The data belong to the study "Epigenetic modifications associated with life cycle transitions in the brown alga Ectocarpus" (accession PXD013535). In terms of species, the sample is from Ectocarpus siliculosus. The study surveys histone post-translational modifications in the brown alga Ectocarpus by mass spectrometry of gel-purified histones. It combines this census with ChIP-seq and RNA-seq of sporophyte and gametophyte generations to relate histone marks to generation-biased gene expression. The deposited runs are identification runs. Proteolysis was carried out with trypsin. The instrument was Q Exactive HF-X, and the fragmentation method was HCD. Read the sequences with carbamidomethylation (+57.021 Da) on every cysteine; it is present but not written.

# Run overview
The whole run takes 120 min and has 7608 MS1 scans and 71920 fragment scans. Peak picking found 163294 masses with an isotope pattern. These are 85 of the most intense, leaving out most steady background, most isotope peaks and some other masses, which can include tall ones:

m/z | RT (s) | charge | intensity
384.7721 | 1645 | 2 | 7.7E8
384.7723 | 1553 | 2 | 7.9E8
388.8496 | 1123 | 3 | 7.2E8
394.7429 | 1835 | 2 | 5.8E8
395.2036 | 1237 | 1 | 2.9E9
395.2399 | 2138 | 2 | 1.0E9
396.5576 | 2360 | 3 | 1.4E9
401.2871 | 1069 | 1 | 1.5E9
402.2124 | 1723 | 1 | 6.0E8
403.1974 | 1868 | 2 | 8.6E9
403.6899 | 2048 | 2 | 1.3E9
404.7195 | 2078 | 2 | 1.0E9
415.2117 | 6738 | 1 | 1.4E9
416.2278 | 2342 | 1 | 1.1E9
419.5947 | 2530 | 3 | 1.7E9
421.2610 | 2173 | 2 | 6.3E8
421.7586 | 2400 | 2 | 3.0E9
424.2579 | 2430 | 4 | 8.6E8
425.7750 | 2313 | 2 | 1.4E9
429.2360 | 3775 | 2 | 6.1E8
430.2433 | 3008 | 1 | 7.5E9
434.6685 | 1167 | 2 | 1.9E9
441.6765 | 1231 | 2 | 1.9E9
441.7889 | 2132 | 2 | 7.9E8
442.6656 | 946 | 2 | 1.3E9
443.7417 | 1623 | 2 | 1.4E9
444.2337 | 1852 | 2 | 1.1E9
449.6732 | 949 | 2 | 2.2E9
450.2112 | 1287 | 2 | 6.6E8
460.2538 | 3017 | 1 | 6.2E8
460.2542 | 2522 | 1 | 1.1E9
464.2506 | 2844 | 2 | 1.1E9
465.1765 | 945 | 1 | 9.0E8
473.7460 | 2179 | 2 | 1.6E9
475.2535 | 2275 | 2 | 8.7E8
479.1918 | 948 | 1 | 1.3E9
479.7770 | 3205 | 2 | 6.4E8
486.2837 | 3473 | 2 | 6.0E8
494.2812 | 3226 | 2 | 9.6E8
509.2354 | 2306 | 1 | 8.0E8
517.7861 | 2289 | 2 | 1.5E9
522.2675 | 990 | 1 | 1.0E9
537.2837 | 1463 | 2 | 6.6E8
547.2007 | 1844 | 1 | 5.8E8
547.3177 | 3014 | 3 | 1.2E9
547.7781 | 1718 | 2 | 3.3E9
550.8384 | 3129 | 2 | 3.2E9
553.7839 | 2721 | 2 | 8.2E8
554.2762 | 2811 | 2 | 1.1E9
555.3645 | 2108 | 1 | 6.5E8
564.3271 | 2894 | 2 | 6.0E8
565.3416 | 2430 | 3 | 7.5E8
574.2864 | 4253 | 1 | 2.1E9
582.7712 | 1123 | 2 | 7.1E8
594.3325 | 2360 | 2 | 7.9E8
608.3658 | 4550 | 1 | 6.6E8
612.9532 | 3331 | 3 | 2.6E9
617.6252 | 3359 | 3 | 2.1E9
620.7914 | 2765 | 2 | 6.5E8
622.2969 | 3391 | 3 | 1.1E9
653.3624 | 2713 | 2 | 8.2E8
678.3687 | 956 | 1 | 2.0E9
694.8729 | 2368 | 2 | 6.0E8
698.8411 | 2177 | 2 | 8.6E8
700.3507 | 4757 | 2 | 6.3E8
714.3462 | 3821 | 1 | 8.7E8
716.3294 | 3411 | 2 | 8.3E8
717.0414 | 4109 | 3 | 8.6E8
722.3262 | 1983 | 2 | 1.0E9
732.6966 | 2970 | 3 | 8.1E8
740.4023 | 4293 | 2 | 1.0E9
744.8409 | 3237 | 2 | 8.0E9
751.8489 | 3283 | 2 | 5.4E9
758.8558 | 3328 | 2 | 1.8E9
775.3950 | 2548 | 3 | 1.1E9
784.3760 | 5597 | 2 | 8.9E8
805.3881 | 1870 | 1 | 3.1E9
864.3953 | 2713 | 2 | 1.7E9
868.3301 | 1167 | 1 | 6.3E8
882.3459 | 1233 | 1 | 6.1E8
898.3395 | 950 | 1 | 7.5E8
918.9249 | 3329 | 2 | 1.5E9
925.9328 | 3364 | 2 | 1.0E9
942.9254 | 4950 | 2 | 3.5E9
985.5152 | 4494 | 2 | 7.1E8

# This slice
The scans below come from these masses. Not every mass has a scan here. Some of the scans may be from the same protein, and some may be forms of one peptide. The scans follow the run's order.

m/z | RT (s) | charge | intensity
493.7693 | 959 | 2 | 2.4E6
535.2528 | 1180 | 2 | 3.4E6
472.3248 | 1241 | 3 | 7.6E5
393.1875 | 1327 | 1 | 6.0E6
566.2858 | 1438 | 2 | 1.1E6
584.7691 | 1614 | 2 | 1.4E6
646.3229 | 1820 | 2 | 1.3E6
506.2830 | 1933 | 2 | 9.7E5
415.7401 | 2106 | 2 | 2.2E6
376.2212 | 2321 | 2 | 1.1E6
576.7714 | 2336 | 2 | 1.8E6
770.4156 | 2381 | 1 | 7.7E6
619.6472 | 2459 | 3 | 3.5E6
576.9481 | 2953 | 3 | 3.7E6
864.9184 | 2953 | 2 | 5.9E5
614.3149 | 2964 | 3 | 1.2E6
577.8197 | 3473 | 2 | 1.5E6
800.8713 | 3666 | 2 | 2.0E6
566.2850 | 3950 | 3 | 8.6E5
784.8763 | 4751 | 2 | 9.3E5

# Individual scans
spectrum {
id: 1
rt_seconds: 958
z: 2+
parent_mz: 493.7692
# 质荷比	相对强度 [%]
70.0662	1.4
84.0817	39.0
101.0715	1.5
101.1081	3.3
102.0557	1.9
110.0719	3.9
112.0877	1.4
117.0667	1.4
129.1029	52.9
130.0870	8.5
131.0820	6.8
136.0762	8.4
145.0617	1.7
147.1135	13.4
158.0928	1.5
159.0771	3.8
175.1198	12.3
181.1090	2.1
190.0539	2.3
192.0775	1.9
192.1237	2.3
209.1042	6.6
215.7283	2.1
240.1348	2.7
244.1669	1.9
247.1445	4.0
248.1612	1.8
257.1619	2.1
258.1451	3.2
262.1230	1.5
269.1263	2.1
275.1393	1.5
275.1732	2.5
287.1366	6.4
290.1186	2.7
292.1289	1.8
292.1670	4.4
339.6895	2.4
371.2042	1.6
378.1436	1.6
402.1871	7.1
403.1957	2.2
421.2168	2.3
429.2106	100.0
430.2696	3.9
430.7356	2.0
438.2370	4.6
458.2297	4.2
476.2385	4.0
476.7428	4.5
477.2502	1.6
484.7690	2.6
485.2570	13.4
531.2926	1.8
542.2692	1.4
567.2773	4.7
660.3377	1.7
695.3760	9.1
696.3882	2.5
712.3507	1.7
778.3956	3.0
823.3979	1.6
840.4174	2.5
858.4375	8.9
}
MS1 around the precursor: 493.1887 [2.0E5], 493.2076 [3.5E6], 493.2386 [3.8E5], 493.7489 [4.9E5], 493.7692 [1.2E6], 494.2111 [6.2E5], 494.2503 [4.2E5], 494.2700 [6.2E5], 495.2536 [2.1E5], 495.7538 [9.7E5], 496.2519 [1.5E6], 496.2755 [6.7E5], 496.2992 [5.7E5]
Peaks accounted for: 84.0817 [immonium K-NH3], 101.0715 [immonium Q], 101.1081 [a1], 102.0557 [immonium E], 129.1029 [y1-H2O], 130.0870 [y1-NH3], 136.0762 [immonium Y], 147.1135 [y1], 257.1619 [y2-H2O], 258.1451 [y2-NH3], 275.1393 [b2-NH3], 275.1732 [y2], 292.1670 [b2], 438.2370 [y3], 484.7690 [p-H2O^2], 485.2570 [p-NH3^2], 531.2926 [b4-H2O], 567.2773 [y4], 695.3760 [y5], 823.3979 [b6-NH3], 858.4375 [y6]
Assignment: KYKEYQK
Conf.: almost certain
Source protein: Uncharacterized protein (Esi_0125_0082, D7FJ28)

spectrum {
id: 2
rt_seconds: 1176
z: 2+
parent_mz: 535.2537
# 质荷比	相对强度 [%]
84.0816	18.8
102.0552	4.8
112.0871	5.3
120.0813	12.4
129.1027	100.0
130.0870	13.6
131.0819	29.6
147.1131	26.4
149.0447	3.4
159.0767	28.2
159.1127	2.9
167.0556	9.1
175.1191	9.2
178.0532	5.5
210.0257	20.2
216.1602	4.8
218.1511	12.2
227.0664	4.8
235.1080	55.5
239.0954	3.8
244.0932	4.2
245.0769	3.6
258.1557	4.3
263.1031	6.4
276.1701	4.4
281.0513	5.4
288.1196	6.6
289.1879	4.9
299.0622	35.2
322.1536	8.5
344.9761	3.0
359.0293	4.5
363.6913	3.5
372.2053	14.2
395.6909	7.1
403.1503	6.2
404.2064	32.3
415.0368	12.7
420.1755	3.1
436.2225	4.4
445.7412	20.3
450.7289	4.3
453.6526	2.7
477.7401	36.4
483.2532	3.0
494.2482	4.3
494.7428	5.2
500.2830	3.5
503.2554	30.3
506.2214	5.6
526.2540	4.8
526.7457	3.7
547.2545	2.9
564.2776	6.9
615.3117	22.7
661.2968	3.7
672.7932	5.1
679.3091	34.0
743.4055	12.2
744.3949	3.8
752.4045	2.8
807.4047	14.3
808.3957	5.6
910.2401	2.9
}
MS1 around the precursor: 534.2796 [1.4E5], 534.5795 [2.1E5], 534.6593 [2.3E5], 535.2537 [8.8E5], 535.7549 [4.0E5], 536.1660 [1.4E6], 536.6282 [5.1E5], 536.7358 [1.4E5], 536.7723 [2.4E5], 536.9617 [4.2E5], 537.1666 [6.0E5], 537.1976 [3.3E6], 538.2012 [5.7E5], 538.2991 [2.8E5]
Peaks accounted for: 84.0816 [immonium K-NH3], 120.0813 [immonium F], 129.1027 [y1-H2O], 130.0870 [y1-NH3], 147.1131 [y1], 218.1511 [y2], 235.1080 [a2], 263.1031 [b2], 289.1879 [y3], 372.2053 [y7-CH4SO^2], 395.6909 [y7-NH3^2], 404.2064 [y7^2], 436.2225 [y4], 445.7412 [y8-CH4SO^2], 477.7401 [y8^2], 500.2830 [y5-CH4SO], 503.2554 [p-CH4SO^2], 506.2214 [b4], 526.2540 [p-H2O^2], 526.7457 [p-NH3^2], 547.2545 [y5-NH3], 564.2776 [y5], 615.3117 [y6-CH4SO], 661.2968 [y6-H2O], 679.3091 [y6], 743.4055 [y7-CH4SO], 807.4047 [y7]
Assignment: DFKDQM(ox)AAK
Conf.: almost certain
Source protein: Uncharacterized protein (Esi_0125_0082, D7FJ28)

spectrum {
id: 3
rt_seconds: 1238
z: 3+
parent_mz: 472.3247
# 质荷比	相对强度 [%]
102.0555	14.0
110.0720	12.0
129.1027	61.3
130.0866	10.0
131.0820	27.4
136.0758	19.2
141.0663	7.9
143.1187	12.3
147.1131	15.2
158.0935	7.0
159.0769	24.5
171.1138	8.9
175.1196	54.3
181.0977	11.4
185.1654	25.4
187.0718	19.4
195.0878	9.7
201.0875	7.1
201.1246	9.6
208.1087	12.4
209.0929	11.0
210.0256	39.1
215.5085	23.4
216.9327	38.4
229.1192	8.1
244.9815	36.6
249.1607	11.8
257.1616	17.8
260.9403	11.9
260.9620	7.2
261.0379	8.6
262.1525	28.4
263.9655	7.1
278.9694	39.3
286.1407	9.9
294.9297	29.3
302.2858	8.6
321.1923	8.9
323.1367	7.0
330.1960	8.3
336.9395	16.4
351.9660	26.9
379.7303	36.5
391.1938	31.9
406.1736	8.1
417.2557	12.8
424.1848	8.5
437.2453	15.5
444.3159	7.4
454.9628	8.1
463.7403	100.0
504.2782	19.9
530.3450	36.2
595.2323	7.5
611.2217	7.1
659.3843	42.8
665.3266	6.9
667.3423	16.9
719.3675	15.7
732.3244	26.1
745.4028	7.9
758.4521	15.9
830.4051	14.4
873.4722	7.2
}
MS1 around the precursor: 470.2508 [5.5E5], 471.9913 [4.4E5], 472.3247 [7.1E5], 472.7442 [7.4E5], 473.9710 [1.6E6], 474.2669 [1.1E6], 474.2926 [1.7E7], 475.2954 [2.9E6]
Peaks accounted for: none made
Assignment: no reliable match

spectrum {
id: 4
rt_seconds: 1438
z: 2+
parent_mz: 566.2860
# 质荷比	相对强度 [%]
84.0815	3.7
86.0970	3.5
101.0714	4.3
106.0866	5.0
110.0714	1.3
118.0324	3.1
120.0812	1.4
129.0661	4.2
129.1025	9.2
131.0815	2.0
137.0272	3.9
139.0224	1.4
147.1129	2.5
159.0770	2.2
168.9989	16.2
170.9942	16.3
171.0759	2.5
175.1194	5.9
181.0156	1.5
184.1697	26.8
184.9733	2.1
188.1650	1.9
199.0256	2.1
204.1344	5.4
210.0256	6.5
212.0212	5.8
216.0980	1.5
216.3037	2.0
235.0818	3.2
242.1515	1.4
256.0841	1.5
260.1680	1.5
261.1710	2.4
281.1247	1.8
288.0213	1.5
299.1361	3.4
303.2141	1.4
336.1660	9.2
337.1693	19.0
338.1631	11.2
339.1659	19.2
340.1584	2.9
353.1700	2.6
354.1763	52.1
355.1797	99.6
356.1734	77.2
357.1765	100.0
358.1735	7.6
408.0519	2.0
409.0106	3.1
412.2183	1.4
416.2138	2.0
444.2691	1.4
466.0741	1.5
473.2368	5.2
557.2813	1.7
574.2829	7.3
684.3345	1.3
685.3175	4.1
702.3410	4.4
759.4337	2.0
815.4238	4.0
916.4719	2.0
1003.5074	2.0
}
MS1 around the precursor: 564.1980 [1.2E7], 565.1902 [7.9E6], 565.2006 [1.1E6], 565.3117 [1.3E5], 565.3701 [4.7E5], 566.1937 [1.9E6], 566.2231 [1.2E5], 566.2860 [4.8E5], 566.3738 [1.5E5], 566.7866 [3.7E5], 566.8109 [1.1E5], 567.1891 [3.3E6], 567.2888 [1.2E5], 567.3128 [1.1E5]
Peaks accounted for: 84.0815 [immonium K-NH3], 86.0970 [immonium L/I], 101.0714 [a2], 129.0661 [b2], 129.1025 [y1-H2O], 147.1129 [y1], 204.1344 [y2], 216.0980 [b3], 299.1361 [b4-H2O], 412.2183 [b5-H2O], 416.2138 [y4], 473.2368 [y5], 557.2813 [p-H2O^2], 574.2829 [y6], 684.3345 [y7-H2O], 685.3175 [y7-NH3], 702.3410 [y7], 815.4238 [y8], 916.4719 [y9], 1003.5074 [y10]
Assignment: GASTLQTGPDGK
Conf.: highly likely
Source protein: Uncharacterized protein (Esi_0021_0023, D7FR29)

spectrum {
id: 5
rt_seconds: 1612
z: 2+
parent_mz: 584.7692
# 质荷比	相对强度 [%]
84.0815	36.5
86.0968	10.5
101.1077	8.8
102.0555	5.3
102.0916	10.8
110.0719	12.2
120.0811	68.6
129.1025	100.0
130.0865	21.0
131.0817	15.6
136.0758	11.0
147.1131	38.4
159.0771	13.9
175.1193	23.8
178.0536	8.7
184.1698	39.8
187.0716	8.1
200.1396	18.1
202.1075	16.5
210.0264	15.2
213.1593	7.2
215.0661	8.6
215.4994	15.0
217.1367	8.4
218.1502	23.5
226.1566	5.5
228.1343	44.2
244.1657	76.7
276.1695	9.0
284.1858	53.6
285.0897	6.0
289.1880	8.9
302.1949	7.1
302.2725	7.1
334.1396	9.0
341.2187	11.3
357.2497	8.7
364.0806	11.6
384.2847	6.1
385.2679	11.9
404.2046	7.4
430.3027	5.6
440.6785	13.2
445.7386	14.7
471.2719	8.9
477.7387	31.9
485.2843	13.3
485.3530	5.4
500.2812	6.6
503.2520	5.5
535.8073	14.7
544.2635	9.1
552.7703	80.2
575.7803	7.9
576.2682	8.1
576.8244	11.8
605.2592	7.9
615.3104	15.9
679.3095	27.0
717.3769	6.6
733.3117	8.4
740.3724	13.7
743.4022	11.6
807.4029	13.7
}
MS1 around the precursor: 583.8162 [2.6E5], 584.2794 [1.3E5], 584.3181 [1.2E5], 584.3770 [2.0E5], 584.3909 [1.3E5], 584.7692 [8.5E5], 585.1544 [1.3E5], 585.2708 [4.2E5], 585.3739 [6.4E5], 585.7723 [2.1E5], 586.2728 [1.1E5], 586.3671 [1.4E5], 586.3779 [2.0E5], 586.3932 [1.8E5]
Relative to scan 2, this peptide measures about 99.03 Da heavier. Shared peaks include that scan's y1, y2, y3, y6, y7, y7^2 and y8^2. Shifted by that mass: scan 2's b4 to 605.2592 (b5 here).
Peaks accounted for: 84.0815 [immonium K-NH3], 101.1077 [immonium K], 120.0811 [immonium F], 129.1025 [y1-H2O], 130.0865 [y1-NH3], 147.1131 [y1], 187.0716 [a2], 200.1396 [y2-H2O], 215.0661 [b2], 218.1502 [y2], 289.1880 [y3], 334.1396 [a3], 404.2046 [y7^2], 440.6785 [b7^2], 445.7386 [y8-CH4SO^2], 477.7387 [y8^2], 500.2812 [y5-CH4SO], 552.7703 [p-CH4SO^2], 605.2592 [b5], 615.3104 [y6-CH4SO], 679.3095 [y6], 733.3117 [b6], 743.4022 [y7-CH4SO], 807.4029 [y7]
Assignment: (ac)-GDFKDQM(ox)AAK
Conf.: almost certain
Source protein: Uncharacterized protein (Esi_0125_0082, D7FJ28)

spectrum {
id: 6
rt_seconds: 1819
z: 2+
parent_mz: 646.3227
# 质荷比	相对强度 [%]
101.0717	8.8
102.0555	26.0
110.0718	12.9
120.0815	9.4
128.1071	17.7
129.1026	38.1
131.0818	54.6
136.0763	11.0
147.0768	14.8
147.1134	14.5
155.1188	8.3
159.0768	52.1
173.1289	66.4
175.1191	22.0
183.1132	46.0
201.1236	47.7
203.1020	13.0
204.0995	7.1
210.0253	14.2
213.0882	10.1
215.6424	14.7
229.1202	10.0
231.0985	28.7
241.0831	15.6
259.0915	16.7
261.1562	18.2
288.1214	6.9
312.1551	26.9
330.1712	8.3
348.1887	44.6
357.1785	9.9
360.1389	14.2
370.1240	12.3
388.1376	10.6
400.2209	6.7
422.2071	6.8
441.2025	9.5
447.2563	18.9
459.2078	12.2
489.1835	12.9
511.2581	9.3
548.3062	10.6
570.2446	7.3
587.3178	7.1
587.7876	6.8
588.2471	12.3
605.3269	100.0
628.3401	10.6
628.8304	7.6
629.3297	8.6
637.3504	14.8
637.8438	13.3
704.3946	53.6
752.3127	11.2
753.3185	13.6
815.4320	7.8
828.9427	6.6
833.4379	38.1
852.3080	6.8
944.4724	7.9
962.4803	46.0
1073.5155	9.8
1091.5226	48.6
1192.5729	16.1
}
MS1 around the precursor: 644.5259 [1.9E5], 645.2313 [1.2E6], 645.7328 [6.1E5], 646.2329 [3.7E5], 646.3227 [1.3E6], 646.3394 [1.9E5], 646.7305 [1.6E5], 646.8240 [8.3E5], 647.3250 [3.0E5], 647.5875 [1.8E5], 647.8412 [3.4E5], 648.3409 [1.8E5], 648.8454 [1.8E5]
Peaks accounted for: 102.0555 [immonium E], 129.1026 [y1-H2O], 131.0818 [internal-GT-CO], 147.1134 [y1], 159.0768 [internal-GT], 173.1289 [a2], 183.1132 [b2-H2O], 201.1236 [b2], 203.1020 [internal-TE-CO], 213.0882 [internal-TE-H2O], 229.1202 [internal-EV], 231.0985 [internal-TE], 241.0831 [internal-EE-H2O], 259.0915 [internal-EE], 261.1562 [y3], 312.1551 [b3-H2O], 348.1887 [y4], 360.1389 [internal-TEE], 370.1240 [internal-EEE-H2O], 388.1376 [internal-EEE], 441.2025 [b4-H2O], 447.2563 [y5], 459.2078 [b4], 489.1835 [internal-TEEE], 548.3062 [y6], 570.2446 [b5-H2O], 587.3178 [y7-H2O], 587.7876 [y12-H2O^2], 588.2471 [b5], 605.3269 [y7], 704.3946 [y8], 815.4320 [y9-H2O], 833.4379 [y9], 962.4803 [y10], 1073.5155 [y11-H2O], 1091.5226 [y11], 1192.5729 [y12]
Assignment: VTEEEVGTVSGGK
Conf.: almost certain
Source protein: Methyltransferase type 11 domain-containing protein (Esi_0037_0103, D8LLP8)

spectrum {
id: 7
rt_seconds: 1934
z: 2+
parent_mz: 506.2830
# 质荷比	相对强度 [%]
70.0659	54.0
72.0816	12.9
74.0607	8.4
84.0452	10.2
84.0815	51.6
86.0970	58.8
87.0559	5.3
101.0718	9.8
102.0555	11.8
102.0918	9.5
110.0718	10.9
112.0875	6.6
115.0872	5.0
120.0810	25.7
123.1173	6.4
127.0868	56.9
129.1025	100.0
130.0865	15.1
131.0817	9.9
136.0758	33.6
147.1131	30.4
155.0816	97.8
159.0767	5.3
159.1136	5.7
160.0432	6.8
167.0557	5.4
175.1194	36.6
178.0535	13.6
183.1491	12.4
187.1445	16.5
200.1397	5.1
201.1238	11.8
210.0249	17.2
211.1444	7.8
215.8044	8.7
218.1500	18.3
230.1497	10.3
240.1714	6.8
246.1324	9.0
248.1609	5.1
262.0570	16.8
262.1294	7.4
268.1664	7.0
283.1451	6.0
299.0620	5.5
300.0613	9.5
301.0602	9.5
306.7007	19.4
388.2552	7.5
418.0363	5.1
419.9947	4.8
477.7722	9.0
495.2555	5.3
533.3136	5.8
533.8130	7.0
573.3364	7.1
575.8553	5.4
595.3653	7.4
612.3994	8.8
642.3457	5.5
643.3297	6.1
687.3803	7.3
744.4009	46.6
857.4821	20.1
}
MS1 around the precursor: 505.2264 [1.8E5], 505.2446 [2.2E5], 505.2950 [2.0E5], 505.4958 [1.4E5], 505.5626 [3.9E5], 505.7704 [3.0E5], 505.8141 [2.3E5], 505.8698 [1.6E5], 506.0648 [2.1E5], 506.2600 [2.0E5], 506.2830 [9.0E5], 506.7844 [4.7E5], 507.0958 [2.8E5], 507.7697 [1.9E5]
Peaks accounted for: 70.0659 [immonium P], 84.0815 [immonium K-NH3], 86.0970 [immonium L/I], 87.0559 [immonium N], 127.0868 [a2], 129.1025 [y1-H2O], 130.0865 [y1-NH3], 147.1131 [y1], 155.0816 [b2], 183.1491 [internal-PL-CO], 200.1397 [y2-H2O], 201.1238 [y2-NH3], 211.1444 [internal-PL], 218.1500 [y2], 230.1497 [y5^2], 240.1714 [a3], 268.1664 [b3], 388.2552 [y4], 477.7722 [y10^2], 573.3364 [y6], 687.3803 [y7], 744.4009 [y8], 857.4821 [y9]
Assignment: GPLGNNAGLAK
Conf.: almost certain
Source protein: Uncharacterized protein (Esi_0021_0023, D7FR29)

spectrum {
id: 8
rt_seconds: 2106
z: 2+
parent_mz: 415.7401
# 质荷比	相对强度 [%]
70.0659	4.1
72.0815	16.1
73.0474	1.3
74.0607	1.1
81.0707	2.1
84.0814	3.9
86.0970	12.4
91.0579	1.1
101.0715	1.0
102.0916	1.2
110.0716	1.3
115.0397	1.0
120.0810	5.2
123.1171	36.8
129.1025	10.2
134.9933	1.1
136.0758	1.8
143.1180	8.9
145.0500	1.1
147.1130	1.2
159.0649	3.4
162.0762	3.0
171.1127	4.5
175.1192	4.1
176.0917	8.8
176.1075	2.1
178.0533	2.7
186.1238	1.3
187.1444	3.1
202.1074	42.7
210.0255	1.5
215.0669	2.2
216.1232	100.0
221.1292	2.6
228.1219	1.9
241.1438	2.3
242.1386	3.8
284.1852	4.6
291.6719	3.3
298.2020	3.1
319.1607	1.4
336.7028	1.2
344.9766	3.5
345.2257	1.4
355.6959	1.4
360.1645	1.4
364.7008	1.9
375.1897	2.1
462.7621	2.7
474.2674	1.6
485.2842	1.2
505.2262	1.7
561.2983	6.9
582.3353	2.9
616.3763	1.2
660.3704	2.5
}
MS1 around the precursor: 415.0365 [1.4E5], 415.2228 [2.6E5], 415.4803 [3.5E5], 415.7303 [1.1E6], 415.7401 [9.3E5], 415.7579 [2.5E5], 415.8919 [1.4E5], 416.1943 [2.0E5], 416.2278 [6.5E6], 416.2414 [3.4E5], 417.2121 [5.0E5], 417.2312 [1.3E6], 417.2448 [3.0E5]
Peaks accounted for: 72.0815 [immonium V], 86.0970 [immonium L/I], 143.1180 [a2], 171.1127 [b2], 175.1192 [y1], 345.2257 [y3], 474.2674 [y4], 561.2983 [y5], 660.3704 [y6]
Assignment: GLVSEVAR
Conf.: more likely than not
Source protein: Methyltransferase type 11 domain-containing protein (Esi_0037_0103, D8LLP8), if the peptide is right

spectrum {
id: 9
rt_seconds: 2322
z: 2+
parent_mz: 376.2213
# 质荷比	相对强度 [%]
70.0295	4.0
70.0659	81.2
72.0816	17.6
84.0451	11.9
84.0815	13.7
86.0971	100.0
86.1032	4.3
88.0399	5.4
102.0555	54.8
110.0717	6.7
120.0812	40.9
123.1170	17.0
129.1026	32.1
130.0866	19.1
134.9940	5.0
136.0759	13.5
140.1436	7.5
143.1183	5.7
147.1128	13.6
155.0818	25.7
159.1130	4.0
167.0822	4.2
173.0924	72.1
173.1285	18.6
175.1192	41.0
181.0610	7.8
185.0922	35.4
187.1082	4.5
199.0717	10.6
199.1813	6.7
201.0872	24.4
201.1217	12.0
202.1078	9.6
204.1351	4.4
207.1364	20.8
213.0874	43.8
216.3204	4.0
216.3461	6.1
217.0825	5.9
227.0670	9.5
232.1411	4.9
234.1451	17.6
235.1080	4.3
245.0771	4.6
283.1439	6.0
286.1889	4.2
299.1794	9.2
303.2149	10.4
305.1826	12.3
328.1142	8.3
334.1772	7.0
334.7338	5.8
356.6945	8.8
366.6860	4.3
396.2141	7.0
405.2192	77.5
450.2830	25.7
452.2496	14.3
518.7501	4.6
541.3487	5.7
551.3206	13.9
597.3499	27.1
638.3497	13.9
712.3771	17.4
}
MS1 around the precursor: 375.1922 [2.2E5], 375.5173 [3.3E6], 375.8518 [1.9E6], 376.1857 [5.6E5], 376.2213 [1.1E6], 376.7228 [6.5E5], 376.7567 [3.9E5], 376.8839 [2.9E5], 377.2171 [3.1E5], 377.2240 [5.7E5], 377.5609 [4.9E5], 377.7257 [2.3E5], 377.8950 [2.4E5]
Peaks accounted for: 72.0816 [immonium V], 84.0815 [immonium K-NH3], 86.0971 [immonium L/I], 120.0812 [immonium F], 129.1026 [y1-H2O], 130.0866 [y1-NH3], 147.1128 [y1], 173.1285 [a2], 201.1217 [b2], 234.1451 [y2], 305.1826 [y3], 334.1772 [internal-SVF], 452.2496 [y4], 551.3206 [y5], 638.3497 [y6]
Assignment: LSVFASK
Conf.: highly likely
Source protein: Uncharacterized protein (Esi_0021_0023, D7FR29)

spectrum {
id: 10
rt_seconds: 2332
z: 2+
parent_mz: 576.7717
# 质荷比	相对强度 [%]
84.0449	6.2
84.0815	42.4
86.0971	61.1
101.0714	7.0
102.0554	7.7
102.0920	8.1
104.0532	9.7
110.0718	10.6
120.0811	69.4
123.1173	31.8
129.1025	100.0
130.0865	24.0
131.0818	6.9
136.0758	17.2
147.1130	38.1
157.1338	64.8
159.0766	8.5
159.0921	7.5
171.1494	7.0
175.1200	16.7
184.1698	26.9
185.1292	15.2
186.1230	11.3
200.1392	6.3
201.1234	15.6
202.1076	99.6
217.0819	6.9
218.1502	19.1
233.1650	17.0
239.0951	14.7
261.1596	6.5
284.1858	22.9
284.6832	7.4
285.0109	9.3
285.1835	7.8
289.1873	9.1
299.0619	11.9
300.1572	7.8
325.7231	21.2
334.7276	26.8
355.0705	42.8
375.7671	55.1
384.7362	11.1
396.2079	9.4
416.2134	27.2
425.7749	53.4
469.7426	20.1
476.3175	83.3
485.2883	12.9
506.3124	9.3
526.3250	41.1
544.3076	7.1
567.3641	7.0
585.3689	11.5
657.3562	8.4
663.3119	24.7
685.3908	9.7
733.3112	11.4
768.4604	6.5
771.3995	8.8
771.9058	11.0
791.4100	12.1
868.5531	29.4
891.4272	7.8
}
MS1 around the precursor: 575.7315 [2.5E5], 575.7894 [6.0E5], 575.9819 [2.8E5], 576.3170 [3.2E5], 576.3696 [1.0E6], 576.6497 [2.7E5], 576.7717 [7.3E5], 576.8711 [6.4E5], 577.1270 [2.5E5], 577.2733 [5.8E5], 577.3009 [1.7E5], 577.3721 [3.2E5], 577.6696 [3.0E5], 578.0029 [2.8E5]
Relative to scan 5, this peptide measures about 15.99 Da lighter. Recurring here: scan 5's b6, y1, y2 and y3. Shifted by that mass, divided by the ion's charge: scan 5's y6 to 663.3119, y7 to 791.4100, y7^2 to 396.2079, y8^2 to 469.7426.
Peaks accounted for: 84.0449 [immonium Q-NH3], 84.0815 [immonium K-NH3], 101.0714 [immonium Q], 104.0532 [immonium M], 120.0811 [immonium F], 129.1025 [y1-H2O], 130.0865 [y1-NH3], 147.1130 [y1], 200.1392 [y2-H2O], 201.1234 [y2-NH3], 218.1502 [y2], 289.1873 [y3], 396.2079 [y7^2], 469.7426 [y8^2], 663.3119 [y6], 733.3112 [b6], 791.4100 [y7]
Assignment: (ac)-GDFKDQMAAK
Conf.: almost certain
Source protein: Uncharacterized protein (Esi_0125_0082, D7FJ28)

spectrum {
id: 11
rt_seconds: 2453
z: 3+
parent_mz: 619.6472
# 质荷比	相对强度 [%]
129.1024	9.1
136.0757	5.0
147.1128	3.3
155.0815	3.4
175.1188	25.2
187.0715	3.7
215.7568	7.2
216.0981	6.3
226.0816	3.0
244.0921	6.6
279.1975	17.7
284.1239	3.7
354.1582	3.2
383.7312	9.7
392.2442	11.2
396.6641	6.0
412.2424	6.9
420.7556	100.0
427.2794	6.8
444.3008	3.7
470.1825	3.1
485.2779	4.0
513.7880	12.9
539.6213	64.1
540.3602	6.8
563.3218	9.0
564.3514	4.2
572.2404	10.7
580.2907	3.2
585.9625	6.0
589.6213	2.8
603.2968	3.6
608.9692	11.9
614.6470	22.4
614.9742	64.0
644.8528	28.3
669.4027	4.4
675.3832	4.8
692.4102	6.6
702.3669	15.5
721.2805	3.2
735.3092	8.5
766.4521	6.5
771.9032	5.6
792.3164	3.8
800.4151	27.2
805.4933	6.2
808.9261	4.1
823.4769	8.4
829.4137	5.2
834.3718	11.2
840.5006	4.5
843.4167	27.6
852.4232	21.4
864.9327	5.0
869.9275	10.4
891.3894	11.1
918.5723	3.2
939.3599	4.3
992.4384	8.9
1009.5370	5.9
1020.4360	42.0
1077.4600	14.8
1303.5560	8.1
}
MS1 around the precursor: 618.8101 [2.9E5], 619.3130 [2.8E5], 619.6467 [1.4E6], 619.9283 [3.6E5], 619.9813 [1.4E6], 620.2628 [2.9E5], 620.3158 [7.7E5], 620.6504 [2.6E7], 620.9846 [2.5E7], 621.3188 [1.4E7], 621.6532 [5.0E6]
Peaks accounted for: 129.1024 [y1-H2O], 147.1128 [y1], 396.6641 [b7^2], 470.1825 [b8^2], 564.3514 [y5], 675.3832 [y6-NH3], 692.4102 [y6], 721.2805 [b6], 792.3164 [b7], 805.4933 [y7], 918.5723 [y8], 939.3599 [b8]
Assignment: KSEDM(ox)NAM(ox)IIQAAFKK
Conf.: highly likely
Source protein: Uncharacterized protein (Esi_0125_0082, D7FJ28)

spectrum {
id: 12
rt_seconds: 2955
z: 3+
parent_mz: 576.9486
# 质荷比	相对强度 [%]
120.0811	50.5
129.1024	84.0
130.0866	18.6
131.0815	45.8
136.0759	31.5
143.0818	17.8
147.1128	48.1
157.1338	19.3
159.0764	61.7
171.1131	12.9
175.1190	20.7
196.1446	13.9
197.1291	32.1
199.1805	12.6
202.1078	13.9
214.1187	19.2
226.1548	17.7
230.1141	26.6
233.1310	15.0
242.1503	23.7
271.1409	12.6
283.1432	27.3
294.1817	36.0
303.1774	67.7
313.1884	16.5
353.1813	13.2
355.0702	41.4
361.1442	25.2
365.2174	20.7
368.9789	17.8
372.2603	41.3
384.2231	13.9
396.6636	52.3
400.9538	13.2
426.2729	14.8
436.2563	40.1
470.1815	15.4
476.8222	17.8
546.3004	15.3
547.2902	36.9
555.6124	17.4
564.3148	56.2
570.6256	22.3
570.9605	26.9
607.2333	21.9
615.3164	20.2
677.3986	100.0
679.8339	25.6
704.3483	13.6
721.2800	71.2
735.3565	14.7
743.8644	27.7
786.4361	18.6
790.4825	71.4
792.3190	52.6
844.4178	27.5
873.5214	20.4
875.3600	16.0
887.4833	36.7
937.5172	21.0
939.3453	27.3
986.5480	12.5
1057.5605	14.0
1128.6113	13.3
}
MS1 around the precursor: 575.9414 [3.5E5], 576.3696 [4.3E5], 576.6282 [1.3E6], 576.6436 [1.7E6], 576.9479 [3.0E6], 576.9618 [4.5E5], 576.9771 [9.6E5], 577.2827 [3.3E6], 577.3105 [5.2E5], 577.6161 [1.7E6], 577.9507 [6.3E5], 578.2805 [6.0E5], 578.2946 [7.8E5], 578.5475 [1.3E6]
Against scan 11, the neutral mass is about 128.10 Da lighter. Recurring here: scan 11's b6, b7, b7^2, b8^2 and y1. Moved by the same mass: scan 11's y5 to 436.2563 (y4 here), y6 to 564.3148 (y5 here), y7 to 677.3986 (y6 here), y8 to 790.4825 (y7 here).
Peaks accounted for: 120.0811 [immonium F], 129.1024 [y1-H2O], 130.0866 [y1-NH3], 143.0818 [internal-AA], 147.1128 [y1], 242.1503 [internal-IQ], 271.1409 [internal-QAA], 294.1817 [y2], 313.1884 [internal-IQA], 361.1442 [b6^2], 365.2174 [y3], 384.2231 [internal-IQAA], 396.6636 [b7^2], 426.2729 [internal-IIQA], 436.2563 [y4], 470.1815 [b8^2], 547.2902 [y5-NH3], 555.6124 [p-CH4SO^3], 564.3148 [y5], 607.2333 [b5], 677.3986 [y6], 721.2800 [b6], 790.4825 [y7], 792.3190 [b7], 873.5214 [y8-CH4SO], 875.3600 [b8-CH4SO], 937.5172 [y8]
Assignment: KSEDM(ox)NAM(ox)IIQAAFK
Conf.: almost certain
Source protein: Uncharacterized protein (Esi_0125_0082, D7FJ28)
Looks chimeric with: SAAAAVEAAVTGEEVPKK [z=3] - 159.0764 [b2], 230.1141 [b3], 372.2603 [y3], 786.4361 [y7], 887.4833 [y8], 986.5480 [y9]

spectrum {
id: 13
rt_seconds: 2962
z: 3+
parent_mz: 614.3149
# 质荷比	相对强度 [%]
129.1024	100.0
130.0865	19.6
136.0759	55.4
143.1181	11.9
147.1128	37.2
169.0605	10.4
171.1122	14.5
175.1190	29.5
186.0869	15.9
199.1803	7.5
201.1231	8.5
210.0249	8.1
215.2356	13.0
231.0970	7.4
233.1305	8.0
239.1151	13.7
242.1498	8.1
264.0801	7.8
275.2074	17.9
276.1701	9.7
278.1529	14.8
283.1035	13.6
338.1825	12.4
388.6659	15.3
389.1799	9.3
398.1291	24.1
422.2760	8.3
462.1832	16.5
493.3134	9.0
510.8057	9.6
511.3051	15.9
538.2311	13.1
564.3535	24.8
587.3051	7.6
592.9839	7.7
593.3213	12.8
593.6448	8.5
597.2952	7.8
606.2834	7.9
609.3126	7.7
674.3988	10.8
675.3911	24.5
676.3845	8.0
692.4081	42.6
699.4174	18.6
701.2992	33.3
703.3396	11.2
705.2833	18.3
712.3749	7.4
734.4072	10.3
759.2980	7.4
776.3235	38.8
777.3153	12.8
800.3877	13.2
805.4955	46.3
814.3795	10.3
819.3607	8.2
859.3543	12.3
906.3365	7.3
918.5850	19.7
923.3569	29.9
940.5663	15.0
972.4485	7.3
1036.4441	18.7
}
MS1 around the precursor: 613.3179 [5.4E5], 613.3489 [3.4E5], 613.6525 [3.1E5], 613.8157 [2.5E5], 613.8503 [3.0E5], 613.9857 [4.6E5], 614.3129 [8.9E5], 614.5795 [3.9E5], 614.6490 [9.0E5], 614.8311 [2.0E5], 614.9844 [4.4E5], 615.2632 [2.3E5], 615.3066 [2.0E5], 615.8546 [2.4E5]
Against scan 11, this peptide measures about 16.00 Da lighter. Recurring here: scan 11's y1, y5, y6, y7 and y8. Shifted by that mass, divided by the ion's charge: that scan's b6 to 705.2833, b7 to 776.3235, b7^2 to 388.6659, b8 to 923.3569, b8^2 to 462.1832.
Peaks accounted for: 129.1024 [y1-H2O], 130.0865 [y1-NH3], 147.1128 [y1], 275.2074 [y2], 388.6659 [b7^2], 422.2760 [y3], 462.1832 [b8^2], 493.3134 [y4], 564.3535 [y5], 592.9839 [p-CH4SO^3], 593.3213 [p-CH4SO^3 iso1], 692.4081 [y6], 705.2833 [b6], 759.2980 [b7-NH3], 776.3235 [b7], 805.4955 [y7], 906.3365 [b8-NH3], 918.5850 [y8], 923.3569 [b8], 972.4485 [b9-CH4SO], 1036.4441 [b9]
Assignment: KSEDMNAM(ox)IIQAAFKK
Conf.: almost certain
Source protein: Uncharacterized protein (Esi_0125_0082, D7FJ28)

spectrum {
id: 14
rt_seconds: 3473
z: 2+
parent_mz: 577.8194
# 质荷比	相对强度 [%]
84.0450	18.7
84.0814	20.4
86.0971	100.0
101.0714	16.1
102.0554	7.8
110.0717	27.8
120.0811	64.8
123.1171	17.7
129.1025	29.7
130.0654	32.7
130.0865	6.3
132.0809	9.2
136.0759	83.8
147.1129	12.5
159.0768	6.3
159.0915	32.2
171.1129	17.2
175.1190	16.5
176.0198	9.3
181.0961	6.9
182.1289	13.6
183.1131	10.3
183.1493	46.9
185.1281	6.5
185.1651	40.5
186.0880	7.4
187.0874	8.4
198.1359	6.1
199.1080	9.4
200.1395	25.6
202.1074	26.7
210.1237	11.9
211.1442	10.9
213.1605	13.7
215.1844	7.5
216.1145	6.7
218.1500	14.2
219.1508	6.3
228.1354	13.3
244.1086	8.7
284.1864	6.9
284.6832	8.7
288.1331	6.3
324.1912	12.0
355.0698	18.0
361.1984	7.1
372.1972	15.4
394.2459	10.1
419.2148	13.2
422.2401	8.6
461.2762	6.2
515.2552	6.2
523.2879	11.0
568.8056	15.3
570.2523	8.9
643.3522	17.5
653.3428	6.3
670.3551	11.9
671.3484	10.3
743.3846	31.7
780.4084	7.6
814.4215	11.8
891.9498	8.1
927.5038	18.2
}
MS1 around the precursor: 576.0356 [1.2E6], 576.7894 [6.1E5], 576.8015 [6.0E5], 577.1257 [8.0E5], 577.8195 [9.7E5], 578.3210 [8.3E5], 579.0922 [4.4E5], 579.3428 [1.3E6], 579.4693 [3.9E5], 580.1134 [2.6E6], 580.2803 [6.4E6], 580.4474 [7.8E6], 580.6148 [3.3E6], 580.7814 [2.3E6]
Peaks accounted for: 84.0450 [immonium E-H2O], 86.0971 [immonium L/I], 101.0714 [a1], 102.0554 [immonium E], 159.0915 [immonium W], 175.1190 [y1], 200.1395 [a2], 210.1237 [b2-H2O], 228.1354 [b2], 324.1912 [b3-NH3], 361.1984 [y2], 372.1972 [y6^2], 394.2459 [b4-H2O], 743.3846 [y6], 814.4215 [y7], 927.5038 [y8]
Assignment: QVLAPGVEWR
Conf.: almost certain
Source protein: Uncharacterized protein (Esi_0021_0023, D7FR29)
Looks chimeric with: TPPAGVFYQGWSATPIANGSLGHDIHHPRGDAK [z=6] - 147.1129 [y1], 199.1080 [b2], 218.1500 [y2], 523.2879 [b6], 643.3522 [y6], 670.3551 [b7], 780.4084 [y7]

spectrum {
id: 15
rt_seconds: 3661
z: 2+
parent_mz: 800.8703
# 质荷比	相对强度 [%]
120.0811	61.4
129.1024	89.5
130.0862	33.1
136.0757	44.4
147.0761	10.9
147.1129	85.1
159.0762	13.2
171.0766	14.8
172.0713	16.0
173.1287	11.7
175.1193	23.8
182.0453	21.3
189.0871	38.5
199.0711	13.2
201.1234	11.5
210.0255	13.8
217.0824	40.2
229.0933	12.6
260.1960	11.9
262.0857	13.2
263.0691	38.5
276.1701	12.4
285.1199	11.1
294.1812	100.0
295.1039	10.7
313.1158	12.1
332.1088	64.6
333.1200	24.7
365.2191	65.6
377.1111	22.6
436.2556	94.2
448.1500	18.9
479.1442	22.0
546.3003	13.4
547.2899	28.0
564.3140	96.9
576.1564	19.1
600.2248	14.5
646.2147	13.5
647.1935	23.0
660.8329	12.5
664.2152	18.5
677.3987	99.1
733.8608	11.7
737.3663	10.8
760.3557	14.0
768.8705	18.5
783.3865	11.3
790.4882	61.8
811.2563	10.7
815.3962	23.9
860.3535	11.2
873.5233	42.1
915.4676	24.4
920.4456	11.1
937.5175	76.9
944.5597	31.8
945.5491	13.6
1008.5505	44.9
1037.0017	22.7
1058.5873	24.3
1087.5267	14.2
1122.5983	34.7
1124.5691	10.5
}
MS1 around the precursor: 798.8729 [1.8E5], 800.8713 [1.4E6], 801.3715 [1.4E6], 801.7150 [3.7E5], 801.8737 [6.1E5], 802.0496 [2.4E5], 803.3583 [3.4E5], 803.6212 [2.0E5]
Against scan 12, this peptide measures about 128.10 Da lighter. Shared peaks include scan 12's y1, y2, y3, y4, y5, y6, y7 and y8. Shifted by that mass: that scan's b5 to 479.1442 (b4 here).
Peaks accounted for: 120.0811 [immonium F], 129.1024 [y1-H2O], 130.0862 [y1-NH3], 147.1129 [y1], 189.0871 [a2], 199.0711 [b2-H2O], 217.0824 [b2], 262.0857 [internal-M(ox)N], 263.0691 [internal-DM(ox)], 276.1701 [y2-H2O], 294.1812 [y2], 332.1088 [b3], 333.1200 [internal-M(ox)NA], 365.2191 [y3], 377.1111 [internal-DM(ox)N], 436.2556 [y4], 448.1500 [internal-DM(ox)NA], 479.1442 [b4], 547.2899 [y5-NH3], 564.3140 [y5], 576.1564 [b5-NH3], 600.2248 [b6-CH4SO], 646.2147 [b6-H2O], 647.1935 [b6-NH3], 677.3987 [y6], 768.8705 [p-CH4SO^2], 790.4882 [y7], 811.2563 [b7], 873.5233 [y8-CH4SO], 937.5175 [y8], 944.5597 [y9-CH4SO], 1008.5505 [y9], 1122.5983 [y10]
Assignment: SEDM(ox)NAM(ox)IIQAAFK
Conf.: almost certain
Source protein: Uncharacterized protein (Esi_0125_0082, D7FJ28)

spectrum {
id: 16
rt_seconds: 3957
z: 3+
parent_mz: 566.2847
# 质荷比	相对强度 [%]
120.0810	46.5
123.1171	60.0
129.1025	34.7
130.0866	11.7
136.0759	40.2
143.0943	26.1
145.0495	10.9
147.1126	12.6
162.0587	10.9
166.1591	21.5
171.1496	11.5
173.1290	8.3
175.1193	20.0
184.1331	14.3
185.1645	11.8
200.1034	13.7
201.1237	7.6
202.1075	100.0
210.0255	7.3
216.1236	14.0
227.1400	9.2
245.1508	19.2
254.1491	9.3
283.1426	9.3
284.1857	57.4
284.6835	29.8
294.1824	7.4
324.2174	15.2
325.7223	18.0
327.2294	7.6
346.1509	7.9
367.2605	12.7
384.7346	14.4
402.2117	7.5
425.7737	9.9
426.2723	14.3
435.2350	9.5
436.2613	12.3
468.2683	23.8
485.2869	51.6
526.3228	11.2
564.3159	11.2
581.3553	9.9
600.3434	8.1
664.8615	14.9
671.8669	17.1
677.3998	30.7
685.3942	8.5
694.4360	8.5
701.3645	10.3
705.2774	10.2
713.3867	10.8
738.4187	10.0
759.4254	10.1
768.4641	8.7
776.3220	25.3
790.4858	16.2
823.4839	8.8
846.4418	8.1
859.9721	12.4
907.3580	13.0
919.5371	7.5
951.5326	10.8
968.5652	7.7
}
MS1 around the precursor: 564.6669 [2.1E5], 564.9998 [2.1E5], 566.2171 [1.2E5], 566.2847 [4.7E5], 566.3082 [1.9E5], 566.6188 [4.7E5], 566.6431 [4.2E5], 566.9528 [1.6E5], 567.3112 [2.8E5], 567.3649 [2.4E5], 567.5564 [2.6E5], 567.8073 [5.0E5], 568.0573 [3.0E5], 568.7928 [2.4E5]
Against scan 12, this peptide measures about 31.99 Da lighter. The peaks in common include that scan's y1, y2, y4, y5, y6 and y7.
Peaks accounted for: 120.0810 [immonium F], 129.1025 [y1-H2O], 130.0866 [y1-NH3], 147.1126 [y1], 294.1824 [y2], 436.2613 [y4], 564.3159 [y5], 677.3998 [y6], 705.2774 [b6], 776.3220 [b7], 790.4858 [y7], 907.3580 [b8]
Assignment: KSEDMNAMIIQAAFK
Conf.: almost certain
Source protein: Uncharacterized protein (Esi_0125_0082, D7FJ28)

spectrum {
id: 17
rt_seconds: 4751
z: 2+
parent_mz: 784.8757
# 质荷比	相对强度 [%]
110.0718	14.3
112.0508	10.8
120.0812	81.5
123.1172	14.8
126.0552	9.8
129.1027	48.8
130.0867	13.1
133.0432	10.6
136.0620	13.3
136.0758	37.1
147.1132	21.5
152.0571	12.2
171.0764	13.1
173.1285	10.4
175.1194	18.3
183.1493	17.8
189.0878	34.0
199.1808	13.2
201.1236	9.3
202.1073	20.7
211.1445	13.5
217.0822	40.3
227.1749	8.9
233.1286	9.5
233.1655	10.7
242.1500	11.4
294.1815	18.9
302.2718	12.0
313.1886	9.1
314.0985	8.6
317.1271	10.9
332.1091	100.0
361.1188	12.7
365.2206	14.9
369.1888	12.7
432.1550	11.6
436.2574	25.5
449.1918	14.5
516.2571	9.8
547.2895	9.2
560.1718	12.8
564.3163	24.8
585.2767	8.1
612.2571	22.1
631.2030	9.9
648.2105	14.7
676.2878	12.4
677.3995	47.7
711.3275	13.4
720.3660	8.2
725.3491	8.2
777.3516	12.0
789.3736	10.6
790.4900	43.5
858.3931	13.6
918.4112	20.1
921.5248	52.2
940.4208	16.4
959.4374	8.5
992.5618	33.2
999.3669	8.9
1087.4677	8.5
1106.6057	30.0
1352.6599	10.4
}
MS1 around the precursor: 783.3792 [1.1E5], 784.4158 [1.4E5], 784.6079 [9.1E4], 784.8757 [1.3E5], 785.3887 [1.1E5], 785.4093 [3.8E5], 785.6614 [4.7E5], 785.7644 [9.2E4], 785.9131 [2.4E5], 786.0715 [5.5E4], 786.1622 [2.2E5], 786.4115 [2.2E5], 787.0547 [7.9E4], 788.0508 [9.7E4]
Compared with scan 15, this peptide measures about 31.99 Da lighter. The peaks in common include scan 15's b3, y1, y2, y3, y4, y5, y6 and y7.
Peaks accounted for: 120.0812 [immonium F], 129.1027 [y1-H2O], 130.0867 [y1-NH3], 147.1132 [y1], 189.0878 [a2], 199.1808 [internal-II-CO], 217.0822 [b2], 227.1749 [internal-II], 242.1500 [internal-IQ], 294.1815 [y2], 313.1886 [internal-IQA], 314.0985 [b3-H2O], 317.1271 [internal-MNA], 332.1091 [b3], 361.1188 [internal-DMN], 365.2206 [y3], 432.1550 [internal-DMNA], 436.2574 [y4], 547.2895 [y5-NH3], 560.1718 [b5-NH3], 564.3163 [y5], 631.2030 [b6-NH3], 677.3995 [y6], 790.4900 [y7], 921.5248 [y8], 992.5618 [y9], 1106.6057 [y10]
Assignment: SEDMNAMIIQAAFK
Conf.: almost certain
Source protein: Uncharacterized protein (Esi_0125_0082, D7FJ28)

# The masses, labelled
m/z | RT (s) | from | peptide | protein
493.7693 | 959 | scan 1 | KYKEYQK | Uncharacterized protein (D7FJ28)
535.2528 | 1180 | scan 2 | DFKDQM(ox)AAK | Uncharacterized protein (D7FJ28)
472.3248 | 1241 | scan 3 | unknown | -
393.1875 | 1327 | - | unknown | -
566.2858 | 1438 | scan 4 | GASTLQTGPDGK | Uncharacterized protein (D7FR29)
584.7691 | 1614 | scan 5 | (ac)-GDFKDQM(ox)AAK | Uncharacterized protein (D7FJ28)
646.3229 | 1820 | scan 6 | VTEEEVGTVSGGK | Methyltransferase type 11 domain-containing protein (D8LLP8)
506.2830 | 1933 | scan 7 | GPLGNNAGLAK | Uncharacterized protein (D7FR29)
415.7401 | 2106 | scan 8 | GLVSEVAR (uncertain) | Methyltransferase type 11 domain-containing protein (D8LLP8), if the peptide is right
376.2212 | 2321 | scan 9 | LSVFASK | Uncharacterized protein (D7FR29)
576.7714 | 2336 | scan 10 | (ac)-GDFKDQMAAK | Uncharacterized protein (D7FJ28)
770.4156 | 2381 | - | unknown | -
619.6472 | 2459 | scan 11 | KSEDM(ox)NAM(ox)IIQAAFKK | Uncharacterized protein (D7FJ28)
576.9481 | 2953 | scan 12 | KSEDM(ox)NAM(ox)IIQAAFK | Uncharacterized protein (D7FJ28)
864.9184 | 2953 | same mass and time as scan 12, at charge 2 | KSEDM(ox)NAM(ox)IIQAAFK | Uncharacterized protein (D7FJ28)
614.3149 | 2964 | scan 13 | KSEDMNAM(ox)IIQAAFKK | Uncharacterized protein (D7FJ28)
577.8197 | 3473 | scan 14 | QVLAPGVEWR | Uncharacterized protein (D7FR29)
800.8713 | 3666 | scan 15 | SEDM(ox)NAM(ox)IIQAAFK | Uncharacterized protein (D7FJ28)
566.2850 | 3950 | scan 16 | KSEDMNAMIIQAAFK | Uncharacterized protein (D7FJ28)
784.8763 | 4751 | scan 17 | SEDMNAMIIQAAFK | Uncharacterized protein (D7FJ28)

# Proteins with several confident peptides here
- Scans 1, 2, 5, 10, 11, 12, 13, 15, 16 and 17: 6 peptides of Uncharacterized protein (Esi_0125_0082, D7FJ28). These scans cover residues 2-11 and 52-73 of its 75 residues.
- Scans 4, 7, 9 and 14: 4 peptides of Uncharacterized protein (Esi_0021_0023, D7FR29). These scans cover residues 10-30, 47-53 and 79-90 of its 373 residues.